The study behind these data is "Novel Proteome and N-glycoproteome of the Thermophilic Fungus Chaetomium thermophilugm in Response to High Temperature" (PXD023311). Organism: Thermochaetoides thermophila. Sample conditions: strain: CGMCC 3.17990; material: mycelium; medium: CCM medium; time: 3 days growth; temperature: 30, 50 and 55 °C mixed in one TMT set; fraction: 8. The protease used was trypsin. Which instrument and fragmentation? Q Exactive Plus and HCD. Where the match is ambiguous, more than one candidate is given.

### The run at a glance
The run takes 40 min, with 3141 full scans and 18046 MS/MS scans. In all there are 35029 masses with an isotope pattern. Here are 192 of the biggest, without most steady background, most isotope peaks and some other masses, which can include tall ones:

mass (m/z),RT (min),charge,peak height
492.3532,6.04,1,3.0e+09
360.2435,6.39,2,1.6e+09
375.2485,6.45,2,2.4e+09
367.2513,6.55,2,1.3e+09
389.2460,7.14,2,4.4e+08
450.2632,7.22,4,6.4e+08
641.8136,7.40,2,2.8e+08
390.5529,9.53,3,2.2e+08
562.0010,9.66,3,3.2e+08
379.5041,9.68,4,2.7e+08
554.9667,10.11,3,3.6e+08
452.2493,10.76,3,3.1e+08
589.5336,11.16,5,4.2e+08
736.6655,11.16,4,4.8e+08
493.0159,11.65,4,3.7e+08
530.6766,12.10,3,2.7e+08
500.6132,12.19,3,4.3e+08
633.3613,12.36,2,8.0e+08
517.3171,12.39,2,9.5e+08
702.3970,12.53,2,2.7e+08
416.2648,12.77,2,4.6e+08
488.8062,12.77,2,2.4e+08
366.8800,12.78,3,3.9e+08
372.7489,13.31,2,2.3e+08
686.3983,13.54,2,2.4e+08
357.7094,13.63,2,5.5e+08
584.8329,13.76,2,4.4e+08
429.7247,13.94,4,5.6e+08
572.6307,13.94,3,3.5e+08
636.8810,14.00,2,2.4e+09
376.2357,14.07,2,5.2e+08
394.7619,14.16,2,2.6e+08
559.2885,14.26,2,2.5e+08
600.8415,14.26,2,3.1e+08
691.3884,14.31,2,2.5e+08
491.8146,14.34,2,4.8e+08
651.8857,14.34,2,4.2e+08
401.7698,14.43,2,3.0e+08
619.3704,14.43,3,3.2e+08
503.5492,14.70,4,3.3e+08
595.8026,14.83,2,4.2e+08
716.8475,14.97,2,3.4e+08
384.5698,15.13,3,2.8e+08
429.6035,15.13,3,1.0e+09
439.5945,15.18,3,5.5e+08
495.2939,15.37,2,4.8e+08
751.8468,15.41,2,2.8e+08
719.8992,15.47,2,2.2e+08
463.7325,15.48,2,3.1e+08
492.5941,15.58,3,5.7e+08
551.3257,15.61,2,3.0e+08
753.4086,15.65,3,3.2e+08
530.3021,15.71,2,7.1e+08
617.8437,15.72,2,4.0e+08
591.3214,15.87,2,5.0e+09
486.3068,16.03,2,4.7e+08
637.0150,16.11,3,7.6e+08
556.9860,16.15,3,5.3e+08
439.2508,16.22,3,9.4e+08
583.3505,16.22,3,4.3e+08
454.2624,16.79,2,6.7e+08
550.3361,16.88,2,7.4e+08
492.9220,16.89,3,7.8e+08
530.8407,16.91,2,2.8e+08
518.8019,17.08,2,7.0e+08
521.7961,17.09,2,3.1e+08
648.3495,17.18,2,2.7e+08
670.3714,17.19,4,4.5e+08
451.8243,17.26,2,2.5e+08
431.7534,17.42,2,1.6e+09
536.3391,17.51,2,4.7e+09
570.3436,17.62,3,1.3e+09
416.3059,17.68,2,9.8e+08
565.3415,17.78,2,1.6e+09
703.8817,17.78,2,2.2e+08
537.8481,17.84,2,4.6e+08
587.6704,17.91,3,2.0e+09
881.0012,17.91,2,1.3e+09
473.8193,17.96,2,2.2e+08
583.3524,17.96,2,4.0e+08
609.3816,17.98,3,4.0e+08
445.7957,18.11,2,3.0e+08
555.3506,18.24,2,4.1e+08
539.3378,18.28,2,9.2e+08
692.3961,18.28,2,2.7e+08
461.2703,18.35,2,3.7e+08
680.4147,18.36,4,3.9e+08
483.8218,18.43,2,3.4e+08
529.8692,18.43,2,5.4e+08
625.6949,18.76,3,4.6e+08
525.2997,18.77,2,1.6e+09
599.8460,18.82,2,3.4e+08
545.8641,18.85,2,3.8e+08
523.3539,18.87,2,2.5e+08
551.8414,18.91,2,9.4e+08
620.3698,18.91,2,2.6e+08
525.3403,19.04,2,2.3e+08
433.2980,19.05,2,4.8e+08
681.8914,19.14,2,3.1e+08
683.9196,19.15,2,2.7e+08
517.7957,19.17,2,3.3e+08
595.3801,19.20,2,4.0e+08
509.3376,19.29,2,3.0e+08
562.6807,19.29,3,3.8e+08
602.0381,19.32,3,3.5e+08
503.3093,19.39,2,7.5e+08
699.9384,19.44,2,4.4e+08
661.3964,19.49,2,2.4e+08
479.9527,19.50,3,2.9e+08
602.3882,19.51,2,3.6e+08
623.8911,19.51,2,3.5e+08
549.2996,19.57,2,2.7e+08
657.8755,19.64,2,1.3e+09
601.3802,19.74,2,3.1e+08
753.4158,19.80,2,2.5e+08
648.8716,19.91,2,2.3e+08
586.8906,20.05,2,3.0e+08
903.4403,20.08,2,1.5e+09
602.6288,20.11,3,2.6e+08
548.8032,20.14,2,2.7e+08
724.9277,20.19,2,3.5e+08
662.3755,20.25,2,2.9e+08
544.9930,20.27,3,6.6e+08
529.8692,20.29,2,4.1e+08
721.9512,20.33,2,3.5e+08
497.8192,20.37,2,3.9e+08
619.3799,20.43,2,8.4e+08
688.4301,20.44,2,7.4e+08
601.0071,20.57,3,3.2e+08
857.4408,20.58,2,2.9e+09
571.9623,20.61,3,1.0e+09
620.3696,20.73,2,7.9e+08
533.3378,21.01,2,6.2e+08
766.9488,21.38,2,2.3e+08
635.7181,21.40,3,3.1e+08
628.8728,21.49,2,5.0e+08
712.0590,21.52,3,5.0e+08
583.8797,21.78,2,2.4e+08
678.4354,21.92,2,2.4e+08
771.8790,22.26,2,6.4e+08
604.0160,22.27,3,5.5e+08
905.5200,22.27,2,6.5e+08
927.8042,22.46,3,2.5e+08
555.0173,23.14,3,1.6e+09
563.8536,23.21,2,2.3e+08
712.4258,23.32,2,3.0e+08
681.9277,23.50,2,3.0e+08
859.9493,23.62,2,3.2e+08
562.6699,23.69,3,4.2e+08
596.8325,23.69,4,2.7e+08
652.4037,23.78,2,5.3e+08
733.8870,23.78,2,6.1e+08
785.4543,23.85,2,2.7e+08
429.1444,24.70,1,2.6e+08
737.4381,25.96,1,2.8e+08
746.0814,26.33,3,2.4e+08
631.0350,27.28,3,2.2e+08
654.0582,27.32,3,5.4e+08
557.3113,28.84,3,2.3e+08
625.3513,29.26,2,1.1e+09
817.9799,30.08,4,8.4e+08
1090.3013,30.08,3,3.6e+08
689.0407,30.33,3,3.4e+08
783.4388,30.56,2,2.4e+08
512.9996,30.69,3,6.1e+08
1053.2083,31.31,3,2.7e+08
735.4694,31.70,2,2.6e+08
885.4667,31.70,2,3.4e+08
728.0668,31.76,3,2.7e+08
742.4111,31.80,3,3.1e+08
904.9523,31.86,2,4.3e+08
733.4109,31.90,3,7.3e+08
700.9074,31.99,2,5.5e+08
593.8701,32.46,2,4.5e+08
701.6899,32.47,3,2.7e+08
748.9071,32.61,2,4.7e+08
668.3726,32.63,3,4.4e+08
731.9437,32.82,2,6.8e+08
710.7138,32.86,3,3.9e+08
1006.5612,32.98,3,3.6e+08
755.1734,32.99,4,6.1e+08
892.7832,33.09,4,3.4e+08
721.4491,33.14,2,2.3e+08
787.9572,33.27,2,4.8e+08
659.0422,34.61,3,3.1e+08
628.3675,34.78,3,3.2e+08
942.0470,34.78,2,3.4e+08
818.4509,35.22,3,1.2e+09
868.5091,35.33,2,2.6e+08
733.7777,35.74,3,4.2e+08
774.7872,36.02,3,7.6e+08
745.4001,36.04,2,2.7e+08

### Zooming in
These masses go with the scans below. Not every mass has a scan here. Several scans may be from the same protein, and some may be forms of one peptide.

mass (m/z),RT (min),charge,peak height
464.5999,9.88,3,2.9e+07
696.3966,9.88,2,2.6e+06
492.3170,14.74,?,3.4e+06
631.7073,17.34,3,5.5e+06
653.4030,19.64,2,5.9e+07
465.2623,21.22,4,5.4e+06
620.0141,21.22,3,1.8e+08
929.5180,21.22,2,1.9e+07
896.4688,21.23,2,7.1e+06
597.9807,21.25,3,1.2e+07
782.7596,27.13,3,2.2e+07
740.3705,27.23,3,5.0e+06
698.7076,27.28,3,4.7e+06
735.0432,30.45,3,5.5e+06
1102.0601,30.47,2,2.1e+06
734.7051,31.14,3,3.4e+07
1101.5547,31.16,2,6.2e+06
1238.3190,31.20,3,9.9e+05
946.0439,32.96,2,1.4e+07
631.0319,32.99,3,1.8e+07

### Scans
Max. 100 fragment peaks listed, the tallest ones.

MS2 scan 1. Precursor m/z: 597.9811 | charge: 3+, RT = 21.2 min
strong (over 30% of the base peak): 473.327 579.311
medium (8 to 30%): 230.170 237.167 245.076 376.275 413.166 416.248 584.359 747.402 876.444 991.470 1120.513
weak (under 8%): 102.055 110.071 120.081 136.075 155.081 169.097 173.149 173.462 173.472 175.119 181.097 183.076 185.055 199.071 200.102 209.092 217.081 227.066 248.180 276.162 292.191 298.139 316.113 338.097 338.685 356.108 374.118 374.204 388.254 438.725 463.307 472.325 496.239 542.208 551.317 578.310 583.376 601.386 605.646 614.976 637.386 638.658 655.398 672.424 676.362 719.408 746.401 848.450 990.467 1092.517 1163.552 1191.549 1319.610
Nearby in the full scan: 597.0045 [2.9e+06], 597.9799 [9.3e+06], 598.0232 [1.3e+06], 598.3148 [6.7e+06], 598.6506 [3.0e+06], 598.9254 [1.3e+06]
Proposed sequence: (+229.16)-WYPAEDEAQPK(+229.16)
Posterior probability: 99%
Other possibilities: none close
Annotated peaks: 102.055 (imm(E)), 136.075 (imm(Y)), 169.097 (internal-PA), 200.102 (internal-AQ), 217.081 (internal-ED-CO), 227.066 (internal-ED-H2O), 230.170 (whole tag), 237.167 (y2 2+), 245.076 (internal-ED), 298.139 (internal-PAE), 316.113 (internal-AED), 356.108 (internal-EDE-H2O), 374.118 (internal-EDE), 376.275 (y1), 388.254 (a1), 413.166 (internal-PAED), 416.248 (b1), 473.327 (y2), 542.208 (internal-PAEDE), 551.317 (a2), 579.311 (b2), 583.376 (y3-H2O), 584.359 (y3-NH3), 601.386 (y3), 655.398 (y4-NH3), 672.424 (y4), 676.362 (b3), 719.408 (a4), 747.402 (b4), 848.450 (a5), 876.444 (b5), 991.470 (b6), 1092.517 (a7), 1120.513 (b7), 1163.552 (a8), 1191.549 (b8), 1319.610 (b9)

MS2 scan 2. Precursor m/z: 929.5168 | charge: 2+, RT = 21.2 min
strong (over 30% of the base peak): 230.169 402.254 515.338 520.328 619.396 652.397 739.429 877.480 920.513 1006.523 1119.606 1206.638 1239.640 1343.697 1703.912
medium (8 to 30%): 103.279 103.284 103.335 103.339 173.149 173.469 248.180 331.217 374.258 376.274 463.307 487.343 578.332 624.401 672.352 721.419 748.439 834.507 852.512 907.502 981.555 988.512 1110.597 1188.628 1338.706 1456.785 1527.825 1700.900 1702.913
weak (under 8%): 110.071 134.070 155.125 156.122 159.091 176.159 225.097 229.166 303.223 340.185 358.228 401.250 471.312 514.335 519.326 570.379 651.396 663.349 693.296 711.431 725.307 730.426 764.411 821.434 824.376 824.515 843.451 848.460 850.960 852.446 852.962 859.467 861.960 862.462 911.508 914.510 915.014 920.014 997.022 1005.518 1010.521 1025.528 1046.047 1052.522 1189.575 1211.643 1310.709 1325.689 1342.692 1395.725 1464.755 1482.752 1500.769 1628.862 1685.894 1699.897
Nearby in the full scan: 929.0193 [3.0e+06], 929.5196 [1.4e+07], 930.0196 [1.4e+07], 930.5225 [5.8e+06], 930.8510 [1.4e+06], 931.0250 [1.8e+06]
Proposed sequence: (+229.16)-TAIHSIEEEVGSK(+229.16)
Posterior probability: 99%
Other possibilities: none close
Annotated peaks: 110.071 (imm(H)), 225.097 (internal-HS), 230.169 (whole tag), 303.223 (a1), 331.217 (b1), 374.258 (a2), 376.274 (y1), 402.254 (b2), 463.307 (y2), 487.343 (a3), 515.338 (b3), 520.328 (y3), 619.396 (y4), 624.401 (a4), 652.397 (b4), 663.349 (y10-H2O 2+), 672.352 (y10 2+), 711.431 (a5), 721.419 (b5-H2O), 730.426 (y5-H2O), 739.429 (b5), 748.439 (y5), 764.411 (y12 2+), 824.515 (a6), 834.507 (b6-H2O), 852.512 (b6), 859.467 (y6-H2O), 877.480 (y6), 920.513 (p-H2O 2+), 981.555 (b7), 988.512 (y7-H2O), 1006.523 (y7), 1110.597 (b8), 1119.606 (y8), 1188.628 (y9-H2O), 1206.638 (y9), 1211.643 (a9), 1239.640 (b9), 1310.709 (a10), 1325.689 (y10-H2O), 1338.706 (b10), 1343.697 (y10), 1395.725 (b11), 1456.785 (y11), 1464.755 (b12-H2O), 1482.752 (b12), 1527.825 (y12)

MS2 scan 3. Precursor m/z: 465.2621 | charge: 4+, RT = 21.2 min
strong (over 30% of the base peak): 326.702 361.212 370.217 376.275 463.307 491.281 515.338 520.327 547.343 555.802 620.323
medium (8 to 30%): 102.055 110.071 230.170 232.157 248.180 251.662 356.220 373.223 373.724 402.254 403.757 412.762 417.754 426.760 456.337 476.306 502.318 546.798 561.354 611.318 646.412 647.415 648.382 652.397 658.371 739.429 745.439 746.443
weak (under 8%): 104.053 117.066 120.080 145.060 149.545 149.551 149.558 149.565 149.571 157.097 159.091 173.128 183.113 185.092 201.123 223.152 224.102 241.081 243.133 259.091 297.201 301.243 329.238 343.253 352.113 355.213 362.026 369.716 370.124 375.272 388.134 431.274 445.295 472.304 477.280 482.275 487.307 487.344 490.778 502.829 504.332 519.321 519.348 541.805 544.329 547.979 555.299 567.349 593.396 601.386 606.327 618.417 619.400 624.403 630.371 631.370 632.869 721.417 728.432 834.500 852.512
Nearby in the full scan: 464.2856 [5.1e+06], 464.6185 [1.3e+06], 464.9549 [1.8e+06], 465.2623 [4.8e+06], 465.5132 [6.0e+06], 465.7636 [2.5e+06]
Same neutral mass as scan 2, in a different charge state and at about the same time. Recurring here: that scan's b3, b4, b5, b6, y1, y2, y3 and y4.
Proposed sequence: (+229.16)-TAIHSIEEEVGSK(+229.16)
Posterior probability: 99%
Other possibilities: none close
Annotated peaks: 102.055 (imm(E)), 110.071 (imm(H)), 117.066 (internal-GS-CO), 145.060 (internal-GS), 157.097 (internal-VG), 173.128 (internal-SI-CO), 183.113 (internal-SI-H2O), 201.123 (internal-SI), 223.152 (y2-H2O 2+), 230.170 (whole tag), 232.157 (y2 2+), 241.081 (internal-EE-H2O), 243.133 (internal-IE), 251.662 (y3-H2O 2+), 259.091 (internal-EE), 326.702 (b4 2+), 361.212 (b5-H2O 2+), 370.124 (internal-EEE-H2O), 370.217 (b5 2+), 376.275 (y1), 388.134 (internal-EEE), 402.254 (b2), 417.754 (b6-H2O 2+), 426.760 (b6 2+), 445.295 (y2-H2O), 463.307 (y2), 482.275 (b7-H2O 2+), 487.344 (a3), 491.281 (b7 2+), 502.318 (y3-H2O), 515.338 (b3), 520.327 (y3), 546.798 (b8-H2O 2+), 555.802 (b8 2+), 601.386 (y4-H2O), 611.318 (b9-H2O 2+), 619.400 (y4), 620.323 (b9 2+), 624.403 (a4), 652.397 (b4), 721.417 (b5-H2O), 739.429 (b5), 834.500 (b6-H2O), 852.512 (b6)

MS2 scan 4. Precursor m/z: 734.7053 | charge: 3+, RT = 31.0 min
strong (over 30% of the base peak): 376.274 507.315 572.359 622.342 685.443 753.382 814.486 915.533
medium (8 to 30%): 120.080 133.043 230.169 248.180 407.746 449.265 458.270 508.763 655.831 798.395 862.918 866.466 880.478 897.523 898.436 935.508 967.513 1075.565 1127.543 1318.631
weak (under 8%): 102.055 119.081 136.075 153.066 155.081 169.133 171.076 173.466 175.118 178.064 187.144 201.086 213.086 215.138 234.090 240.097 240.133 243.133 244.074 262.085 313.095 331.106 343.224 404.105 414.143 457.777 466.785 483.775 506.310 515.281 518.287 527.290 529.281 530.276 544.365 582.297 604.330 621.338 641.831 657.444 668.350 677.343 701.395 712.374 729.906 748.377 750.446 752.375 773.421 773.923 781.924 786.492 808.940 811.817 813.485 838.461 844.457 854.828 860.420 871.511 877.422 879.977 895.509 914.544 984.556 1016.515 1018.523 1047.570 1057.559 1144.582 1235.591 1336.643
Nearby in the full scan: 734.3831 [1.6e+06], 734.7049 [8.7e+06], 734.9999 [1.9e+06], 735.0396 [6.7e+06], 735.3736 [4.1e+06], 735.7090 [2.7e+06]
Proposed sequence: (+229.16)-AGTLLETC(+57.02)C(+57.02)TIMDMK(+229.16)
Posterior probability: 99%
Other possibilities: none close
Annotated peaks: 102.055 (imm(E)), 133.043 (imm(C(cam))), 187.144 (internal-TL-CO), 215.138 (internal-TL), 230.169 (whole tag), 234.090 (internal-TC(+57.02)-CO), 243.133 (internal-LE), 244.074 (internal-TC(+57.02)-H2O), 262.085 (internal-TC(+57.02)), 376.274 (y1), 507.315 (y2), 544.365 (a4), 572.359 (b4), 604.330 (y3-H2O), 622.342 (y3), 657.444 (a5), 685.443 (b5), 753.382 (y4), 786.492 (a6), 814.486 (b6), 866.466 (y5), 897.523 (b7-H2O), 915.533 (b7), 967.513 (y6), 1047.570 (a8), 1057.559 (b8-H2O), 1075.565 (b8), 1127.543 (y7), 1235.591 (b9), 1318.631 (b10-H2O), 1336.643 (b10)

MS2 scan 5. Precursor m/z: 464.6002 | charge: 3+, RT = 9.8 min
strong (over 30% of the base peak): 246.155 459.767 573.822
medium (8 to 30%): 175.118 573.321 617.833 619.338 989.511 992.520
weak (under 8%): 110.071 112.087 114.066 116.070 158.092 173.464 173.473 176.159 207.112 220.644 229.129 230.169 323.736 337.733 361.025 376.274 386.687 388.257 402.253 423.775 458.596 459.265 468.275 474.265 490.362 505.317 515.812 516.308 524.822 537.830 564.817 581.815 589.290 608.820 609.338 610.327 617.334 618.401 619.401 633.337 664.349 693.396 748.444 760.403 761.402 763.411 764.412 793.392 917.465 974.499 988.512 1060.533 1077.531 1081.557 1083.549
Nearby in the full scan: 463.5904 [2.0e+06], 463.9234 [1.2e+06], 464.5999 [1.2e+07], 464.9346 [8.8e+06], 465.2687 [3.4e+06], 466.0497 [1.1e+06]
Proposed sequence: (+229.16)-SK(+229.16)EDLDAR
Posterior probability: 99%
Other possibilities: none close
Annotated peaks: 112.087 (imm(R-NH3)), 158.092 (y1-NH3), 175.118 (y1), 229.129 (y2-NH3), 230.169 (whole tag), 246.155 (y2), 337.733 (b2 2+), 402.253 (b3 2+), 458.596 (p-H2O 3+), 459.767 (b4 2+), 474.265 (y4), 516.308 (b5 2+), 564.817 (b6-H2O 2+), 573.822 (b6 2+), 589.290 (y5), 609.338 (b7 2+)

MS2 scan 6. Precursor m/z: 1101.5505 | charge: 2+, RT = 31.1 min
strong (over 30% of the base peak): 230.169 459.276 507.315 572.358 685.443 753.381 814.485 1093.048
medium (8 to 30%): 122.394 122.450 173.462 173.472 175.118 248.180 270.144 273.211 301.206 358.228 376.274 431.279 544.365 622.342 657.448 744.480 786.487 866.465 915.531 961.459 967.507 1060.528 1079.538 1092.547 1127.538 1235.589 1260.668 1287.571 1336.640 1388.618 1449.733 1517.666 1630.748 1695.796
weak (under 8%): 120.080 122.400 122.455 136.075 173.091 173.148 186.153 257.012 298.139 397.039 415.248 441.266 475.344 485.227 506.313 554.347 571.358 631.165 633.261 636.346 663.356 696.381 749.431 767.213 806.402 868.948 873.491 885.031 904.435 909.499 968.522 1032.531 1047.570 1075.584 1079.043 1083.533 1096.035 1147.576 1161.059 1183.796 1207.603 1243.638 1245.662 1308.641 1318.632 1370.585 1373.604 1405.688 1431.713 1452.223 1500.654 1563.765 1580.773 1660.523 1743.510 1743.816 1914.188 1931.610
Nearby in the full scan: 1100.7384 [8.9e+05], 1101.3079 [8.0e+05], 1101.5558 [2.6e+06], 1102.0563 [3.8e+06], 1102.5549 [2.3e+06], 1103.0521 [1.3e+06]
Same neutral mass as scan 4, at another charge and at about the same time. Recurring here: scan 4's b10, y1, y2, y3, y4, y5, y6 and y7.
Proposed sequence: (+229.16)-AGTLLETC(+57.02)C(+57.02)TIMDMK(+229.16)
Posterior probability: 99%
Other possibilities: none close
Annotated peaks: 230.169 (whole tag), 273.211 (a1), 301.206 (b1), 358.228 (b2), 376.274 (y1), 431.279 (a3), 441.266 (b3-H2O), 459.276 (b3), 507.315 (y2), 544.365 (a4), 554.347 (b4-H2O), 572.358 (b4), 622.342 (y3), 657.448 (a5), 685.443 (b5), 753.381 (y4), 786.487 (a6), 814.485 (b6), 866.465 (y5), 915.531 (b7), 967.507 (y6), 1092.547 (p-H2O 2+), 1093.048 (p-NH3 2+), 1127.538 (y7), 1207.603 (a9), 1235.589 (b9), 1287.571 (y8), 1308.641 (a10), 1318.632 (b10-H2O), 1336.640 (b10), 1388.618 (y9), 1431.713 (b11-H2O), 1449.733 (b11), 1517.666 (y10), 1580.773 (b12), 1630.748 (y11), 1695.796 (b13), 1743.816 (y12)

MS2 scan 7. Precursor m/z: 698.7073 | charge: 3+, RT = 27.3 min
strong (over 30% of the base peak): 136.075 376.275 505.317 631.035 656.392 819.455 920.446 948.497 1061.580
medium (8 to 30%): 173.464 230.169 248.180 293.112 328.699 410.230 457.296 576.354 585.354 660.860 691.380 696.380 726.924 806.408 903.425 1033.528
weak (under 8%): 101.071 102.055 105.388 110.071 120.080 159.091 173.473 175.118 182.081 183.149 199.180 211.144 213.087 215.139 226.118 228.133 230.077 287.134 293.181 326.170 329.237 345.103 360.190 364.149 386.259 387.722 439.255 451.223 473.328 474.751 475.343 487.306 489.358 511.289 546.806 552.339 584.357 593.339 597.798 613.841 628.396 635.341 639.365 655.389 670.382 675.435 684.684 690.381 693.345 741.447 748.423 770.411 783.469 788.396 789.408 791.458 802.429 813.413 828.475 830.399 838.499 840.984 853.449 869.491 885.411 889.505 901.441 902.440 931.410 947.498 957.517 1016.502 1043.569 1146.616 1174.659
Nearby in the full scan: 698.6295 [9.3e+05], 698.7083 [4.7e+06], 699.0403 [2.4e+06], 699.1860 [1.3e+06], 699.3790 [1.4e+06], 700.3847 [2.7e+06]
Proposed sequence: (+229.16)-VQQAYELLNDDAEK(+229.16)
Posterior probability: 99%
Other possibilities: none close
Annotated peaks: 101.071 (imm(Q)), 102.055 (imm(E)), 136.075 (imm(Y)), 228.133 (internal-LN), 230.077 (internal-ND), 230.169 (whole tag), 293.112 (internal-YE), 329.237 (b1), 345.103 (internal-NDD), 364.149 (internal-AYE), 376.275 (y1), 457.296 (b2), 487.306 (y2-H2O), 505.317 (y2), 576.354 (y3), 585.354 (b3), 628.396 (a4), 639.365 (b4-NH3), 656.392 (b4), 691.380 (y4), 788.396 (y5-H2O), 791.458 (a5), 802.429 (b5-NH3), 806.408 (y5), 819.455 (b5), 902.440 (y6-H2O), 903.425 (y6-NH3), 920.446 (y6), 948.497 (b6), 1016.502 (y7-NH3), 1033.528 (y7), 1043.569 (b7-H2O), 1061.580 (b7), 1146.616 (y8), 1174.659 (b8)

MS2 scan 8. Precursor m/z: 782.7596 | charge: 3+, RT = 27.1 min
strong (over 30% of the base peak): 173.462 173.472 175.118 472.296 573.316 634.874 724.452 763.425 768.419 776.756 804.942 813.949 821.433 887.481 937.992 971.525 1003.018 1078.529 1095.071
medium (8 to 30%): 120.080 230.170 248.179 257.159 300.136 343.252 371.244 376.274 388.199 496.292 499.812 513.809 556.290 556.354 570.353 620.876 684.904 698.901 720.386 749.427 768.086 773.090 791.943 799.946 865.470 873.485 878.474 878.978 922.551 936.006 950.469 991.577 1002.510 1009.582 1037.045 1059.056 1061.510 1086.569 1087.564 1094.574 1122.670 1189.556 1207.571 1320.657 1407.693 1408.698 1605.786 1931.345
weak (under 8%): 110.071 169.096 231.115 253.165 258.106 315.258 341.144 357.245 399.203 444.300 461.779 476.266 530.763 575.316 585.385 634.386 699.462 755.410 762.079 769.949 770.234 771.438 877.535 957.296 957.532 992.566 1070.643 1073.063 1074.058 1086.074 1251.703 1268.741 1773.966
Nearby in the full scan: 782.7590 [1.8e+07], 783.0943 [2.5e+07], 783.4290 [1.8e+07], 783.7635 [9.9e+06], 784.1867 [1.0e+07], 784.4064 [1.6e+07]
Proposed sequence: (+229.16)-IELRPTSIEQETFPAMVR
Posterior probability: 99%
Other possibilities: none close
Annotated peaks: 120.080 (imm(F)), 169.096 (internal-PA), 175.118 (y1), 230.170 (whole tag), 231.115 (internal-MV), 257.159 (y2-NH3), 258.106 (internal-EQ), 300.136 (internal-PAM), 315.258 (a1), 343.252 (b1), 371.244 (b4 2+), 388.199 (y3-NH3), 399.203 (internal-PAMV), 444.300 (a2), 461.779 (b6-NH3 2+), 472.296 (b2), 476.266 (y4), 513.809 (b7 2+), 530.763 (y9-H2O 2+), 556.290 (y5-NH3), 570.353 (b8 2+), 573.316 (y5), 585.385 (b3), 634.874 (b9 2+), 698.901 (b10 2+), 720.386 (y6), 724.452 (b4-NH3), 763.425 (b11 2+), 776.756 (p-H2O 3+), 804.942 (b12-H2O 2+), 813.949 (b12 2+), 821.433 (y7), 878.474 (b13-H2O 2+), 878.978 (b13-NH3 2+), 887.481 (b13 2+), 922.551 (b6-NH3), 936.006 (b14 2+), 937.992 (y16 2+), 950.469 (y8), 971.525 (b15 2+), 1002.510 (y17 2+), 1003.018 (y17 2+ M+1), 1009.582 (b7-NH3), 1037.045 (b16 2+), 1061.510 (y9-NH3), 1078.529 (y9), 1086.569 (b17 2+), 1122.670 (b8-NH3), 1189.556 (y10-H2O), 1207.571 (y10), 1251.703 (b9-NH3), 1268.741 (b9), 1320.657 (y11), 1407.693 (y12), 1408.698 (y12 M+1), 1605.786 (y14), 1773.966 (b13)

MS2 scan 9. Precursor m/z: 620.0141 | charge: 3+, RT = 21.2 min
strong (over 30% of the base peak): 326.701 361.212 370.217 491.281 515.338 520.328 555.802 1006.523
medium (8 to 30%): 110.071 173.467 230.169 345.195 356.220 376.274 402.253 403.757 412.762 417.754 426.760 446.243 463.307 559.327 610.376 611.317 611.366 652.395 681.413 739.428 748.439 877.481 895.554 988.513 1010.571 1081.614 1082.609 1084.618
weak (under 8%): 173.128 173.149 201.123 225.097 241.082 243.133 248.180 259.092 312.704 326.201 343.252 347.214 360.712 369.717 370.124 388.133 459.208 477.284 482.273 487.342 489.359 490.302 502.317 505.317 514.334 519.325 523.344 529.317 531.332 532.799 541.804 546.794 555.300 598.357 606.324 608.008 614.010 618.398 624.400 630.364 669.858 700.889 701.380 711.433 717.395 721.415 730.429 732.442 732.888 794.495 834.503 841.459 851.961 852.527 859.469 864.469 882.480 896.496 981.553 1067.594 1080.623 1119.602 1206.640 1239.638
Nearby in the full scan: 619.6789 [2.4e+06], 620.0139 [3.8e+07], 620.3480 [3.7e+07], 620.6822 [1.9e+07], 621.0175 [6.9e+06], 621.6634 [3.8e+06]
Same neutral mass as scan 3, in a different charge state and at about the same time. The peaks in common include that scan's b5, b5 2+, b6 2+, b7 2+, b8 2+, y1, y2 and y3.
Proposed sequence: (+229.16)-TAIHSIEEEVGSK(+229.16)
Posterior probability: 99%
Other possibilities: none close
Annotated peaks: 110.071 (imm(H)), 173.128 (internal-SI-CO), 201.123 (internal-SI), 225.097 (internal-HS), 230.169 (whole tag), 241.082 (internal-EE-H2O), 243.133 (internal-IE), 259.092 (internal-EE), 326.701 (b4 2+), 361.212 (b5-H2O 2+), 370.124 (internal-EEE-H2O), 370.217 (b5 2+), 376.274 (y1), 388.133 (internal-EEE), 402.253 (b2), 417.754 (b6-H2O 2+), 426.760 (b6 2+), 459.208 (internal-SIEE), 463.307 (y2), 482.273 (b7-H2O 2+), 487.342 (a3), 491.281 (b7 2+), 502.317 (y3-H2O), 515.338 (b3), 520.328 (y3), 546.794 (b8-H2O 2+), 555.802 (b8 2+), 611.317 (b9-H2O 2+), 614.010 (p-H2O 3+), 624.400 (a4), 652.395 (b4), 669.858 (b10 2+), 711.433 (a5), 721.415 (b5-H2O), 730.429 (y5-H2O), 739.428 (b5), 748.439 (y5), 834.503 (b6-H2O), 859.469 (y6-H2O), 877.481 (y6), 981.553 (b7), 988.513 (y7-H2O), 1006.523 (y7), 1119.602 (y8), 1206.640 (y9), 1239.638 (b9)
Probably co-isolated: (+229.16)-DTIASFK(+229.16), 2+, precursor 620.37. Ions: 446.243 (b2), 523.344 (y2), 559.327 (b3), 610.376 (y3), 630.364 (b4), 681.413 (y4), 717.395 (b5), 794.495 (y5), 864.469 (b6)

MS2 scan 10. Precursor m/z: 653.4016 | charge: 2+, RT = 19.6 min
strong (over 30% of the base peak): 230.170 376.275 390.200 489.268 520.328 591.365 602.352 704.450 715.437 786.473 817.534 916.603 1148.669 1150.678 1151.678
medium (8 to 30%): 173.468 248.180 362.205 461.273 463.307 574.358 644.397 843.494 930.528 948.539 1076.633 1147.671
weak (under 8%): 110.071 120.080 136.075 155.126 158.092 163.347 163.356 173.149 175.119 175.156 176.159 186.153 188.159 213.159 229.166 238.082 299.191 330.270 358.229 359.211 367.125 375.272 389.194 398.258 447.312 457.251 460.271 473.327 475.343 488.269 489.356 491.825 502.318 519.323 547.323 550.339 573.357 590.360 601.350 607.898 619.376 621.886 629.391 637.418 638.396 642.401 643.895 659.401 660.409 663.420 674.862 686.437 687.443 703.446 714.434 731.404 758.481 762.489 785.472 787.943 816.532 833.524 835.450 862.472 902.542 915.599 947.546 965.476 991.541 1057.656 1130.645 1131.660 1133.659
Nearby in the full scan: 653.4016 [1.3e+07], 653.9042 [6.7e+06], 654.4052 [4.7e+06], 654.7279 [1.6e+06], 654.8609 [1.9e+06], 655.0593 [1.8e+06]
Proposed sequence: (+229.16)-C(+57.02)VLLAGSK(+229.16)
Posterior probability: 99%
Other possibilities: none close
Annotated peaks: 213.159 (internal-VL), 230.170 (whole tag), 362.205 (a1), 376.275 (y1), 390.200 (b1), 461.273 (a2), 463.307 (y2), 489.268 (b2), 502.318 (y3-H2O), 520.328 (y3), 573.357 (y4-H2O), 574.358 (a3), 591.365 (y4), 602.352 (b3), 644.397 (p-H2O 2+), 686.437 (y5-H2O), 687.443 (a4), 704.450 (y5), 715.437 (b4), 758.481 (a5), 786.473 (b5), 817.534 (y6), 843.494 (b6), 916.603 (y7), 930.528 (b7)

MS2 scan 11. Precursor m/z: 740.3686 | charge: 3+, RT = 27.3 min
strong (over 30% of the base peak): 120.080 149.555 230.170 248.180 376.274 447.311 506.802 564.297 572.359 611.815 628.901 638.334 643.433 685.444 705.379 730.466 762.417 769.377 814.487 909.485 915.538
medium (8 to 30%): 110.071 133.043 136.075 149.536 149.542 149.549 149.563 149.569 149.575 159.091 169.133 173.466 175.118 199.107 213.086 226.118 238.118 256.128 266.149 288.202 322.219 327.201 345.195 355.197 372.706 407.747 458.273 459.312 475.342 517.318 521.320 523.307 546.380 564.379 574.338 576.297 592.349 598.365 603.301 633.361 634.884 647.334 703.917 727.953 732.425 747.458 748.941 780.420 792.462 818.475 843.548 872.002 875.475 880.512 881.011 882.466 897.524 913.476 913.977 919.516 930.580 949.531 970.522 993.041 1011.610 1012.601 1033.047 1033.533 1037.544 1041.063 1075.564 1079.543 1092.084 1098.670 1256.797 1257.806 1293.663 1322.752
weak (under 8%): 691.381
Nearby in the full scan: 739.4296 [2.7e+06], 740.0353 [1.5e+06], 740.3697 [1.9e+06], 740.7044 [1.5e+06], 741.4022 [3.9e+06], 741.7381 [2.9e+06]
Proposed sequence: (+229.16)-AGTLLETC(+57.02)C(+57.02)TIMDM(+15.99)K(+229.16) as its M+1 isotope
Posterior probability: 99%
Other possibilities: none close
Annotated peaks: 133.043 (imm(C(cam))), 230.170 (whole tag), 376.274 (y1), 459.312 (y2-CH4SO), 523.307 (y2), 572.359 (b4), 574.338 (y3-CH4SO), 638.334 (y3), 685.444 (b5), 705.379 (y4-CH4SO), 769.377 (y4), 814.487 (b6), 882.466 (y5), 897.524 (b7-H2O), 915.538 (b7), 919.516 (y6-CH4SO), 1075.564 (b8), 1079.543 (y7-CH4SO)

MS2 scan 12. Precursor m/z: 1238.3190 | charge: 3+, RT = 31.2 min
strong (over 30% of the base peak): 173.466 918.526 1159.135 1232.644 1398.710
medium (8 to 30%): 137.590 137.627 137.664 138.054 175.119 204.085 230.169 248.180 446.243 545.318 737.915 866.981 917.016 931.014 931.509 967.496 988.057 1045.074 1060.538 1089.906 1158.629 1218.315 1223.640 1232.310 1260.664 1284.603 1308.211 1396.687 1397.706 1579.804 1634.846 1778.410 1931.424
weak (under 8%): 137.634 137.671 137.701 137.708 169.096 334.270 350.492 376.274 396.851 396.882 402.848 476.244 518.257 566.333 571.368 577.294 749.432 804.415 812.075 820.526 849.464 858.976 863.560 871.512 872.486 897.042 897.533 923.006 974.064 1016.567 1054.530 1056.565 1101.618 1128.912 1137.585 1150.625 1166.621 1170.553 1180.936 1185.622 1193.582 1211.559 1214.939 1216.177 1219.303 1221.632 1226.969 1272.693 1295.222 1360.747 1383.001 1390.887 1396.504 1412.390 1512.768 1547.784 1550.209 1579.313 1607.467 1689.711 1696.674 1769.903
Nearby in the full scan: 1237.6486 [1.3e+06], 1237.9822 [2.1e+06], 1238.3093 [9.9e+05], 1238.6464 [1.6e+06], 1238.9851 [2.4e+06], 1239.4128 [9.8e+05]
Proposed sequence: (+229.16)-TDK(+229.16)DGRPVYIEQ(+0.98)LGGIDLNAMYNITTAER
Posterior probability: 90%
Other possibilities: none close
Annotated peaks: 175.119 (y1), 230.169 (whole tag), 446.243 (b2), 476.244 (y4), 566.333 (b6 2+), 577.294 (y5), 804.415 (y7), 866.981 (b11 2+), 918.526 (b4), 923.006 (b12-NH3 2+), 931.509 (b12 2+), 967.496 (y8), 988.057 (b13 2+), 1016.567 (b14 2+), 1045.074 (b15 2+), 1089.906 (y27 3+), 1101.618 (b16 2+), 1150.625 (b17-NH3 2+), 1159.135 (b17 2+), 1193.582 (y21 2+), 1232.310 (p-H2O 3+), 1232.644 (p-NH3 3+), 1272.693 (b19 2+), 1308.211 (b20 2+), 1396.687 (y12), 1769.903 (b28 2+)

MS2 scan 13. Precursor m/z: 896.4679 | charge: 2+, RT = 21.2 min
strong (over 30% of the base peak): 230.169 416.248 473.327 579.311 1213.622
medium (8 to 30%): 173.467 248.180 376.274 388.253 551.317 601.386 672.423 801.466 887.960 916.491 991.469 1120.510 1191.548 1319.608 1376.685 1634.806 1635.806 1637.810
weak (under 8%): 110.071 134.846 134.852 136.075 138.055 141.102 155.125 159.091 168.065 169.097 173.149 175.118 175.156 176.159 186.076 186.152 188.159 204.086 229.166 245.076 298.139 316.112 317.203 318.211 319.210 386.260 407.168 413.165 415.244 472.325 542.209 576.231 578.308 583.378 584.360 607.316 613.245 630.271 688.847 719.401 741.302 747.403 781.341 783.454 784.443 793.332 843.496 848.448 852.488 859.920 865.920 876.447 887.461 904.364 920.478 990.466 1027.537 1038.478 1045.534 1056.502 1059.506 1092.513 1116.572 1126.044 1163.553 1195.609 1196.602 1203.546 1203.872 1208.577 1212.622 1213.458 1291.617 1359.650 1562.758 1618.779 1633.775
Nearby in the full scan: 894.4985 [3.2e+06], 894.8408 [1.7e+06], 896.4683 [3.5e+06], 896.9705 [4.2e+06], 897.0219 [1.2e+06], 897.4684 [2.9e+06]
Same neutral mass as scan 1, at another charge and at about the same time. Shared peaks include scan 1's b6, b7, b8, b9, y1, y2, y3 and y4.
Proposed sequence: (+229.16)-WYPAEDEAQPK(+229.16)
Posterior probability: 99%
Other possibilities: none close
Annotated peaks: 136.075 (imm(Y)), 141.102 (internal-PA-CO), 159.091 (imm(W)), 169.097 (internal-PA), 230.169 (whole tag), 245.076 (internal-ED), 298.139 (internal-PAE), 316.112 (internal-AED), 376.274 (y1), 388.253 (a1), 413.165 (internal-PAED), 416.248 (b1), 473.327 (y2), 542.209 (internal-PAEDE), 551.317 (a2), 579.311 (b2), 583.378 (y3-H2O), 584.360 (y3-NH3), 601.386 (y3), 607.316 (y9 2+), 613.245 (internal-PAEDEA), 672.423 (y4), 688.847 (y10 2+), 719.401 (a4), 747.403 (b4), 783.454 (y5-H2O), 784.443 (y5-NH3), 801.466 (y5), 848.448 (a5), 876.447 (b5), 887.461 (p-H2O 2+), 887.960 (p-NH3 2+), 916.491 (y6), 991.469 (b6), 1045.534 (y7), 1092.513 (a7), 1116.572 (y8), 1120.510 (b7), 1163.553 (a8), 1191.548 (b8), 1195.609 (y9-H2O), 1196.602 (y9-NH3), 1213.622 (y9), 1291.617 (a9), 1319.608 (b9), 1359.650 (y10-NH3), 1376.685 (y10)

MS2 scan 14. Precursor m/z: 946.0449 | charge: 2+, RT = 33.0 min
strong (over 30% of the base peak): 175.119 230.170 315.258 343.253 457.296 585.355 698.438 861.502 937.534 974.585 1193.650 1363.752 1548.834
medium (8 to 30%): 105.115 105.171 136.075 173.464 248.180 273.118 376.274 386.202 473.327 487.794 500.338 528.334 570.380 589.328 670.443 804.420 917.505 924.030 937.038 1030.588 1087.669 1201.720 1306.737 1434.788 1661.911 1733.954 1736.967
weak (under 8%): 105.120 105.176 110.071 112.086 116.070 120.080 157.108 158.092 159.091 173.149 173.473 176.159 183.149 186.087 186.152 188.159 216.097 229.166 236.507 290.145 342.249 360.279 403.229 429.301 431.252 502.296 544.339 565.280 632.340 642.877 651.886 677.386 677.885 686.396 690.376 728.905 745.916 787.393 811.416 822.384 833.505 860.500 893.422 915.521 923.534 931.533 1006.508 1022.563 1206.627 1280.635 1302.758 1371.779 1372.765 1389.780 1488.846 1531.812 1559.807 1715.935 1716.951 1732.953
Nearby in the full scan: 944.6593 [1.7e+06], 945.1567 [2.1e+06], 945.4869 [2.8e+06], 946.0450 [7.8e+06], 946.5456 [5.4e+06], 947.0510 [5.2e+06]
Proposed sequence: (+229.16)-INAGIYILNTSVLDR
Posterior probability: 99%
Other possibilities: none close
Annotated peaks: 112.086 (imm(R-NH3)), 136.075 (imm(Y)), 157.108 (y1-H2O), 158.092 (y1-NH3), 175.119 (y1), 186.087 (internal-NA), 216.097 (internal-NT), 230.170 (whole tag), 273.118 (y2-NH3), 290.145 (y2), 315.258 (a1), 343.253 (b1), 386.202 (y3-NH3), 403.229 (y3), 429.301 (a2), 457.296 (b2), 500.338 (a3), 502.296 (y4), 528.334 (b3), 585.355 (b4), 589.328 (y5), 670.443 (a5), 690.376 (y6), 698.438 (b5), 787.393 (y7-NH3), 804.420 (y7), 833.505 (a6), 861.502 (b6), 917.505 (y8), 937.038 (p-H2O 2+), 937.534 (p-NH3 2+), 974.585 (b7), 1030.588 (y9), 1087.669 (b8), 1193.650 (y10), 1201.720 (b9), 1302.758 (b10), 1306.737 (y11), 1363.752 (y12), 1371.779 (b11-H2O), 1372.765 (b11-NH3), 1389.780 (b11), 1434.788 (y13), 1488.846 (b12), 1531.812 (y14-NH3), 1548.834 (y14)

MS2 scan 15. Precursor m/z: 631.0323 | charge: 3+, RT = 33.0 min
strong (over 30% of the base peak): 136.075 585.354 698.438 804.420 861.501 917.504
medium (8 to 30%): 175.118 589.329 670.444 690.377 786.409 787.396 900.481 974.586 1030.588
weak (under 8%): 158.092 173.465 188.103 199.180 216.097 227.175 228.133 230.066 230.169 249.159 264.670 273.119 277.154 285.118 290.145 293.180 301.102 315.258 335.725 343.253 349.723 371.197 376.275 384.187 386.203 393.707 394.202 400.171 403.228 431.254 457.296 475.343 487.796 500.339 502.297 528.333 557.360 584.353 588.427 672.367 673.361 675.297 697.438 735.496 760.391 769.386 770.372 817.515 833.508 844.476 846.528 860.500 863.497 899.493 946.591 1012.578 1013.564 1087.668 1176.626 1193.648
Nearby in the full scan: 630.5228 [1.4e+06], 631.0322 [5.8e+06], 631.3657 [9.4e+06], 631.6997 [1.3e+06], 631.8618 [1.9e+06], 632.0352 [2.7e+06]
The same neutral mass as scan 14, at another charge and at about the same time. Recurring here: scan 14's y3, y4, y5, y6, y7, y8, y9 and y10.
Proposed sequence: (+229.16)-INAGIYILNTSVLDR
Posterior probability: 99%
Other possibilities: none close
Annotated peaks: 136.075 (imm(Y)), 158.092 (y1-NH3), 175.118 (y1), 188.103 (internal-NT-CO), 199.180 (internal-IL-CO), 216.097 (internal-NT), 227.175 (internal-IL), 228.133 (internal-LN), 230.169 (whole tag), 249.159 (internal-IY-CO), 273.119 (y2-NH3), 277.154 (internal-IY), 290.145 (y2), 315.258 (a1), 343.253 (b1), 386.203 (y3-NH3), 393.707 (y7-H2O 2+), 394.202 (y7-NH3 2+), 403.228 (y3), 457.296 (b2), 500.339 (a3), 502.297 (y4), 528.333 (b3), 557.360 (a4), 585.354 (b4), 589.329 (y5), 670.444 (a5), 672.367 (y6-H2O), 690.377 (y6), 698.438 (b5), 786.409 (y7-H2O), 787.396 (y7-NH3), 804.420 (y7), 833.508 (a6), 844.476 (b6-NH3), 861.501 (b6), 899.493 (y8-H2O), 900.481 (y8-NH3), 917.504 (y8), 946.591 (a7), 974.586 (b7), 1012.578 (y9-H2O), 1013.564 (y9-NH3), 1030.588 (y9), 1087.668 (b8), 1176.626 (y10-NH3), 1193.648 (y10)

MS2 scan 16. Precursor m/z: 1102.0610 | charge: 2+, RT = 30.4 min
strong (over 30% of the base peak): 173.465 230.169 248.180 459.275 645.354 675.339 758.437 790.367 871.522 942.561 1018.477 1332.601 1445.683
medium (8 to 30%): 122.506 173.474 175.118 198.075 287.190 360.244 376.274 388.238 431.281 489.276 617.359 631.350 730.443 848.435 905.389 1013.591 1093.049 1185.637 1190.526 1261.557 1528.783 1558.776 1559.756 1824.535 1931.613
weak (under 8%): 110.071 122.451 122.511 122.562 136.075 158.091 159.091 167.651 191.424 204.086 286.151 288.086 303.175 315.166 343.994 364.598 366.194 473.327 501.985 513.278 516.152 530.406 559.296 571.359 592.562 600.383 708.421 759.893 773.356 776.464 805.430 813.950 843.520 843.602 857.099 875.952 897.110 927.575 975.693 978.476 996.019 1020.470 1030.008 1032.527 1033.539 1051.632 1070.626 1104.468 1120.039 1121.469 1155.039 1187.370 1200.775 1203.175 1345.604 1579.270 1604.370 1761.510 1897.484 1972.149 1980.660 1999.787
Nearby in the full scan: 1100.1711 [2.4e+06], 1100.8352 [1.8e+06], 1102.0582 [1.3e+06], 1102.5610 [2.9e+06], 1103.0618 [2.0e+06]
Proposed sequence: (+229.16)-GTAWILAAGDIDDGESVGAR
Posterior probability: 99%
Other possibilities: none close
Annotated peaks: 158.091 (y1-NH3), 159.091 (imm(W)), 175.118 (y1), 230.169 (whole tag), 286.151 (y3-NH3), 287.190 (b1), 303.175 (y3), 315.166 (internal-SVGA), 360.244 (a2), 388.238 (b2), 431.281 (a3), 459.275 (b3), 489.276 (y5), 617.359 (a4), 645.354 (b4), 675.339 (y7), 730.443 (a5), 758.437 (b5), 790.367 (y8), 871.522 (b6), 905.389 (y9), 942.561 (b7), 1013.591 (b8), 1018.477 (y10), 1070.626 (b9), 1093.049 (p-H2O 2+), 1185.637 (b10), 1190.526 (y12), 1261.557 (y13), 1332.601 (y14), 1445.683 (y15), 1528.783 (b13), 1558.776 (y16)

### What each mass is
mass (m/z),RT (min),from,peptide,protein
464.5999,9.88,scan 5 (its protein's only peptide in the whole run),(+229.16)-SK(+229.16)EDLDAR,RRM domain-containing protein (G0SBR3) (rests on one peptide)
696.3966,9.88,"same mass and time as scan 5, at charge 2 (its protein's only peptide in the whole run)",(+229.16)-SK(+229.16)EDLDAR,RRM domain-containing protein (G0SBR3) (rests on one peptide)
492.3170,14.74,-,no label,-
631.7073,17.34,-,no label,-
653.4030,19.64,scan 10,(+229.16)-C(+57.02)VLLAGSK(+229.16),Mannose-1-phosphate guanyltransferase (G0SAH0)
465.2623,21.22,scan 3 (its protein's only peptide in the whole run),(+229.16)-TAIHSIEEEVGSK(+229.16),Probable beta-glucosidase btgE (G0SEU4) (rests on one peptide)
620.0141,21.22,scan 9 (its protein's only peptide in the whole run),(+229.16)-TAIHSIEEEVGSK(+229.16),Probable beta-glucosidase btgE (G0SEU4) (rests on one peptide)
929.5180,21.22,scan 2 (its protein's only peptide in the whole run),(+229.16)-TAIHSIEEEVGSK(+229.16),Probable beta-glucosidase btgE (G0SEU4) (rests on one peptide)
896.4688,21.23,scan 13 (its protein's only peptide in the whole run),(+229.16)-WYPAEDEAQPK(+229.16),60S ribosomal protein L6 (G0S0D6) (rests on one peptide)
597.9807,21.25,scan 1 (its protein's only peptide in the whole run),(+229.16)-WYPAEDEAQPK(+229.16),60S ribosomal protein L6 (G0S0D6) (rests on one peptide)
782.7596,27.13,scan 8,(+229.16)-IELRPTSIEQETFPAMVR,Mannose-1-phosphate guanyltransferase (G0SAH0)
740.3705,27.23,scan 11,(+229.16)-AGTLLETC(+57.02)C(+57.02)TIMDM(+15.99)K(+229.16) as its M+1 isotope,CRAL-TRIO domain-containing protein (G0S286)
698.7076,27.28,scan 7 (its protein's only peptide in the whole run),(+229.16)-VQQAYELLNDDAEK(+229.16),J domain-containing protein (G0SH18) (rests on one peptide)
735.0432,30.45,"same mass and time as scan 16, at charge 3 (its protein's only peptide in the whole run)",(+229.16)-GTAWILAAGDIDDGESVGAR,Pyridoxamine 5'-phosphate oxidase Alr4036 family FMN-binding domain-containing protein (G0S3P3) (rests on one peptide)
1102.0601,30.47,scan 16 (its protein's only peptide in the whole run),(+229.16)-GTAWILAAGDIDDGESVGAR,Pyridoxamine 5'-phosphate oxidase Alr4036 family FMN-binding domain-containing protein (G0S3P3) (rests on one peptide)
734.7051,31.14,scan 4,(+229.16)-AGTLLETC(+57.02)C(+57.02)TIMDMK(+229.16),CRAL-TRIO domain-containing protein (G0S286)
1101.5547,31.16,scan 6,(+229.16)-AGTLLETC(+57.02)C(+57.02)TIMDMK(+229.16),CRAL-TRIO domain-containing protein (G0S286)
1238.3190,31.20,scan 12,(+229.16)-TDK(+229.16)DGRPVYIEQ(+0.98)LGGIDLNAMYNITTAER,CRAL-TRIO domain-containing protein (G0S286)
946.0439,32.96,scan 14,(+229.16)-INAGIYILNTSVLDR,Mannose-1-phosphate guanyltransferase (G0SAH0)
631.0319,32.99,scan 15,(+229.16)-INAGIYILNTSVLDR,Mannose-1-phosphate guanyltransferase (G0SAH0)

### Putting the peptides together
- Scans 4, 6, 11 and 12: 2 peptides of CRAL-TRIO domain-containing protein (CTHT_0016350, G0S286, Chaetomium thermophilum). These scans cover residues 120-148 and 172-186 of its 341 residues.
- Scans 8, 10, 14 and 15: 3 peptides of Mannose-1-phosphate guanyltransferase (CTHT_0042260, G0SAH0, Chaetomium thermophilum). These scans cover residues 172-204 and 293-300 of its 364 residues.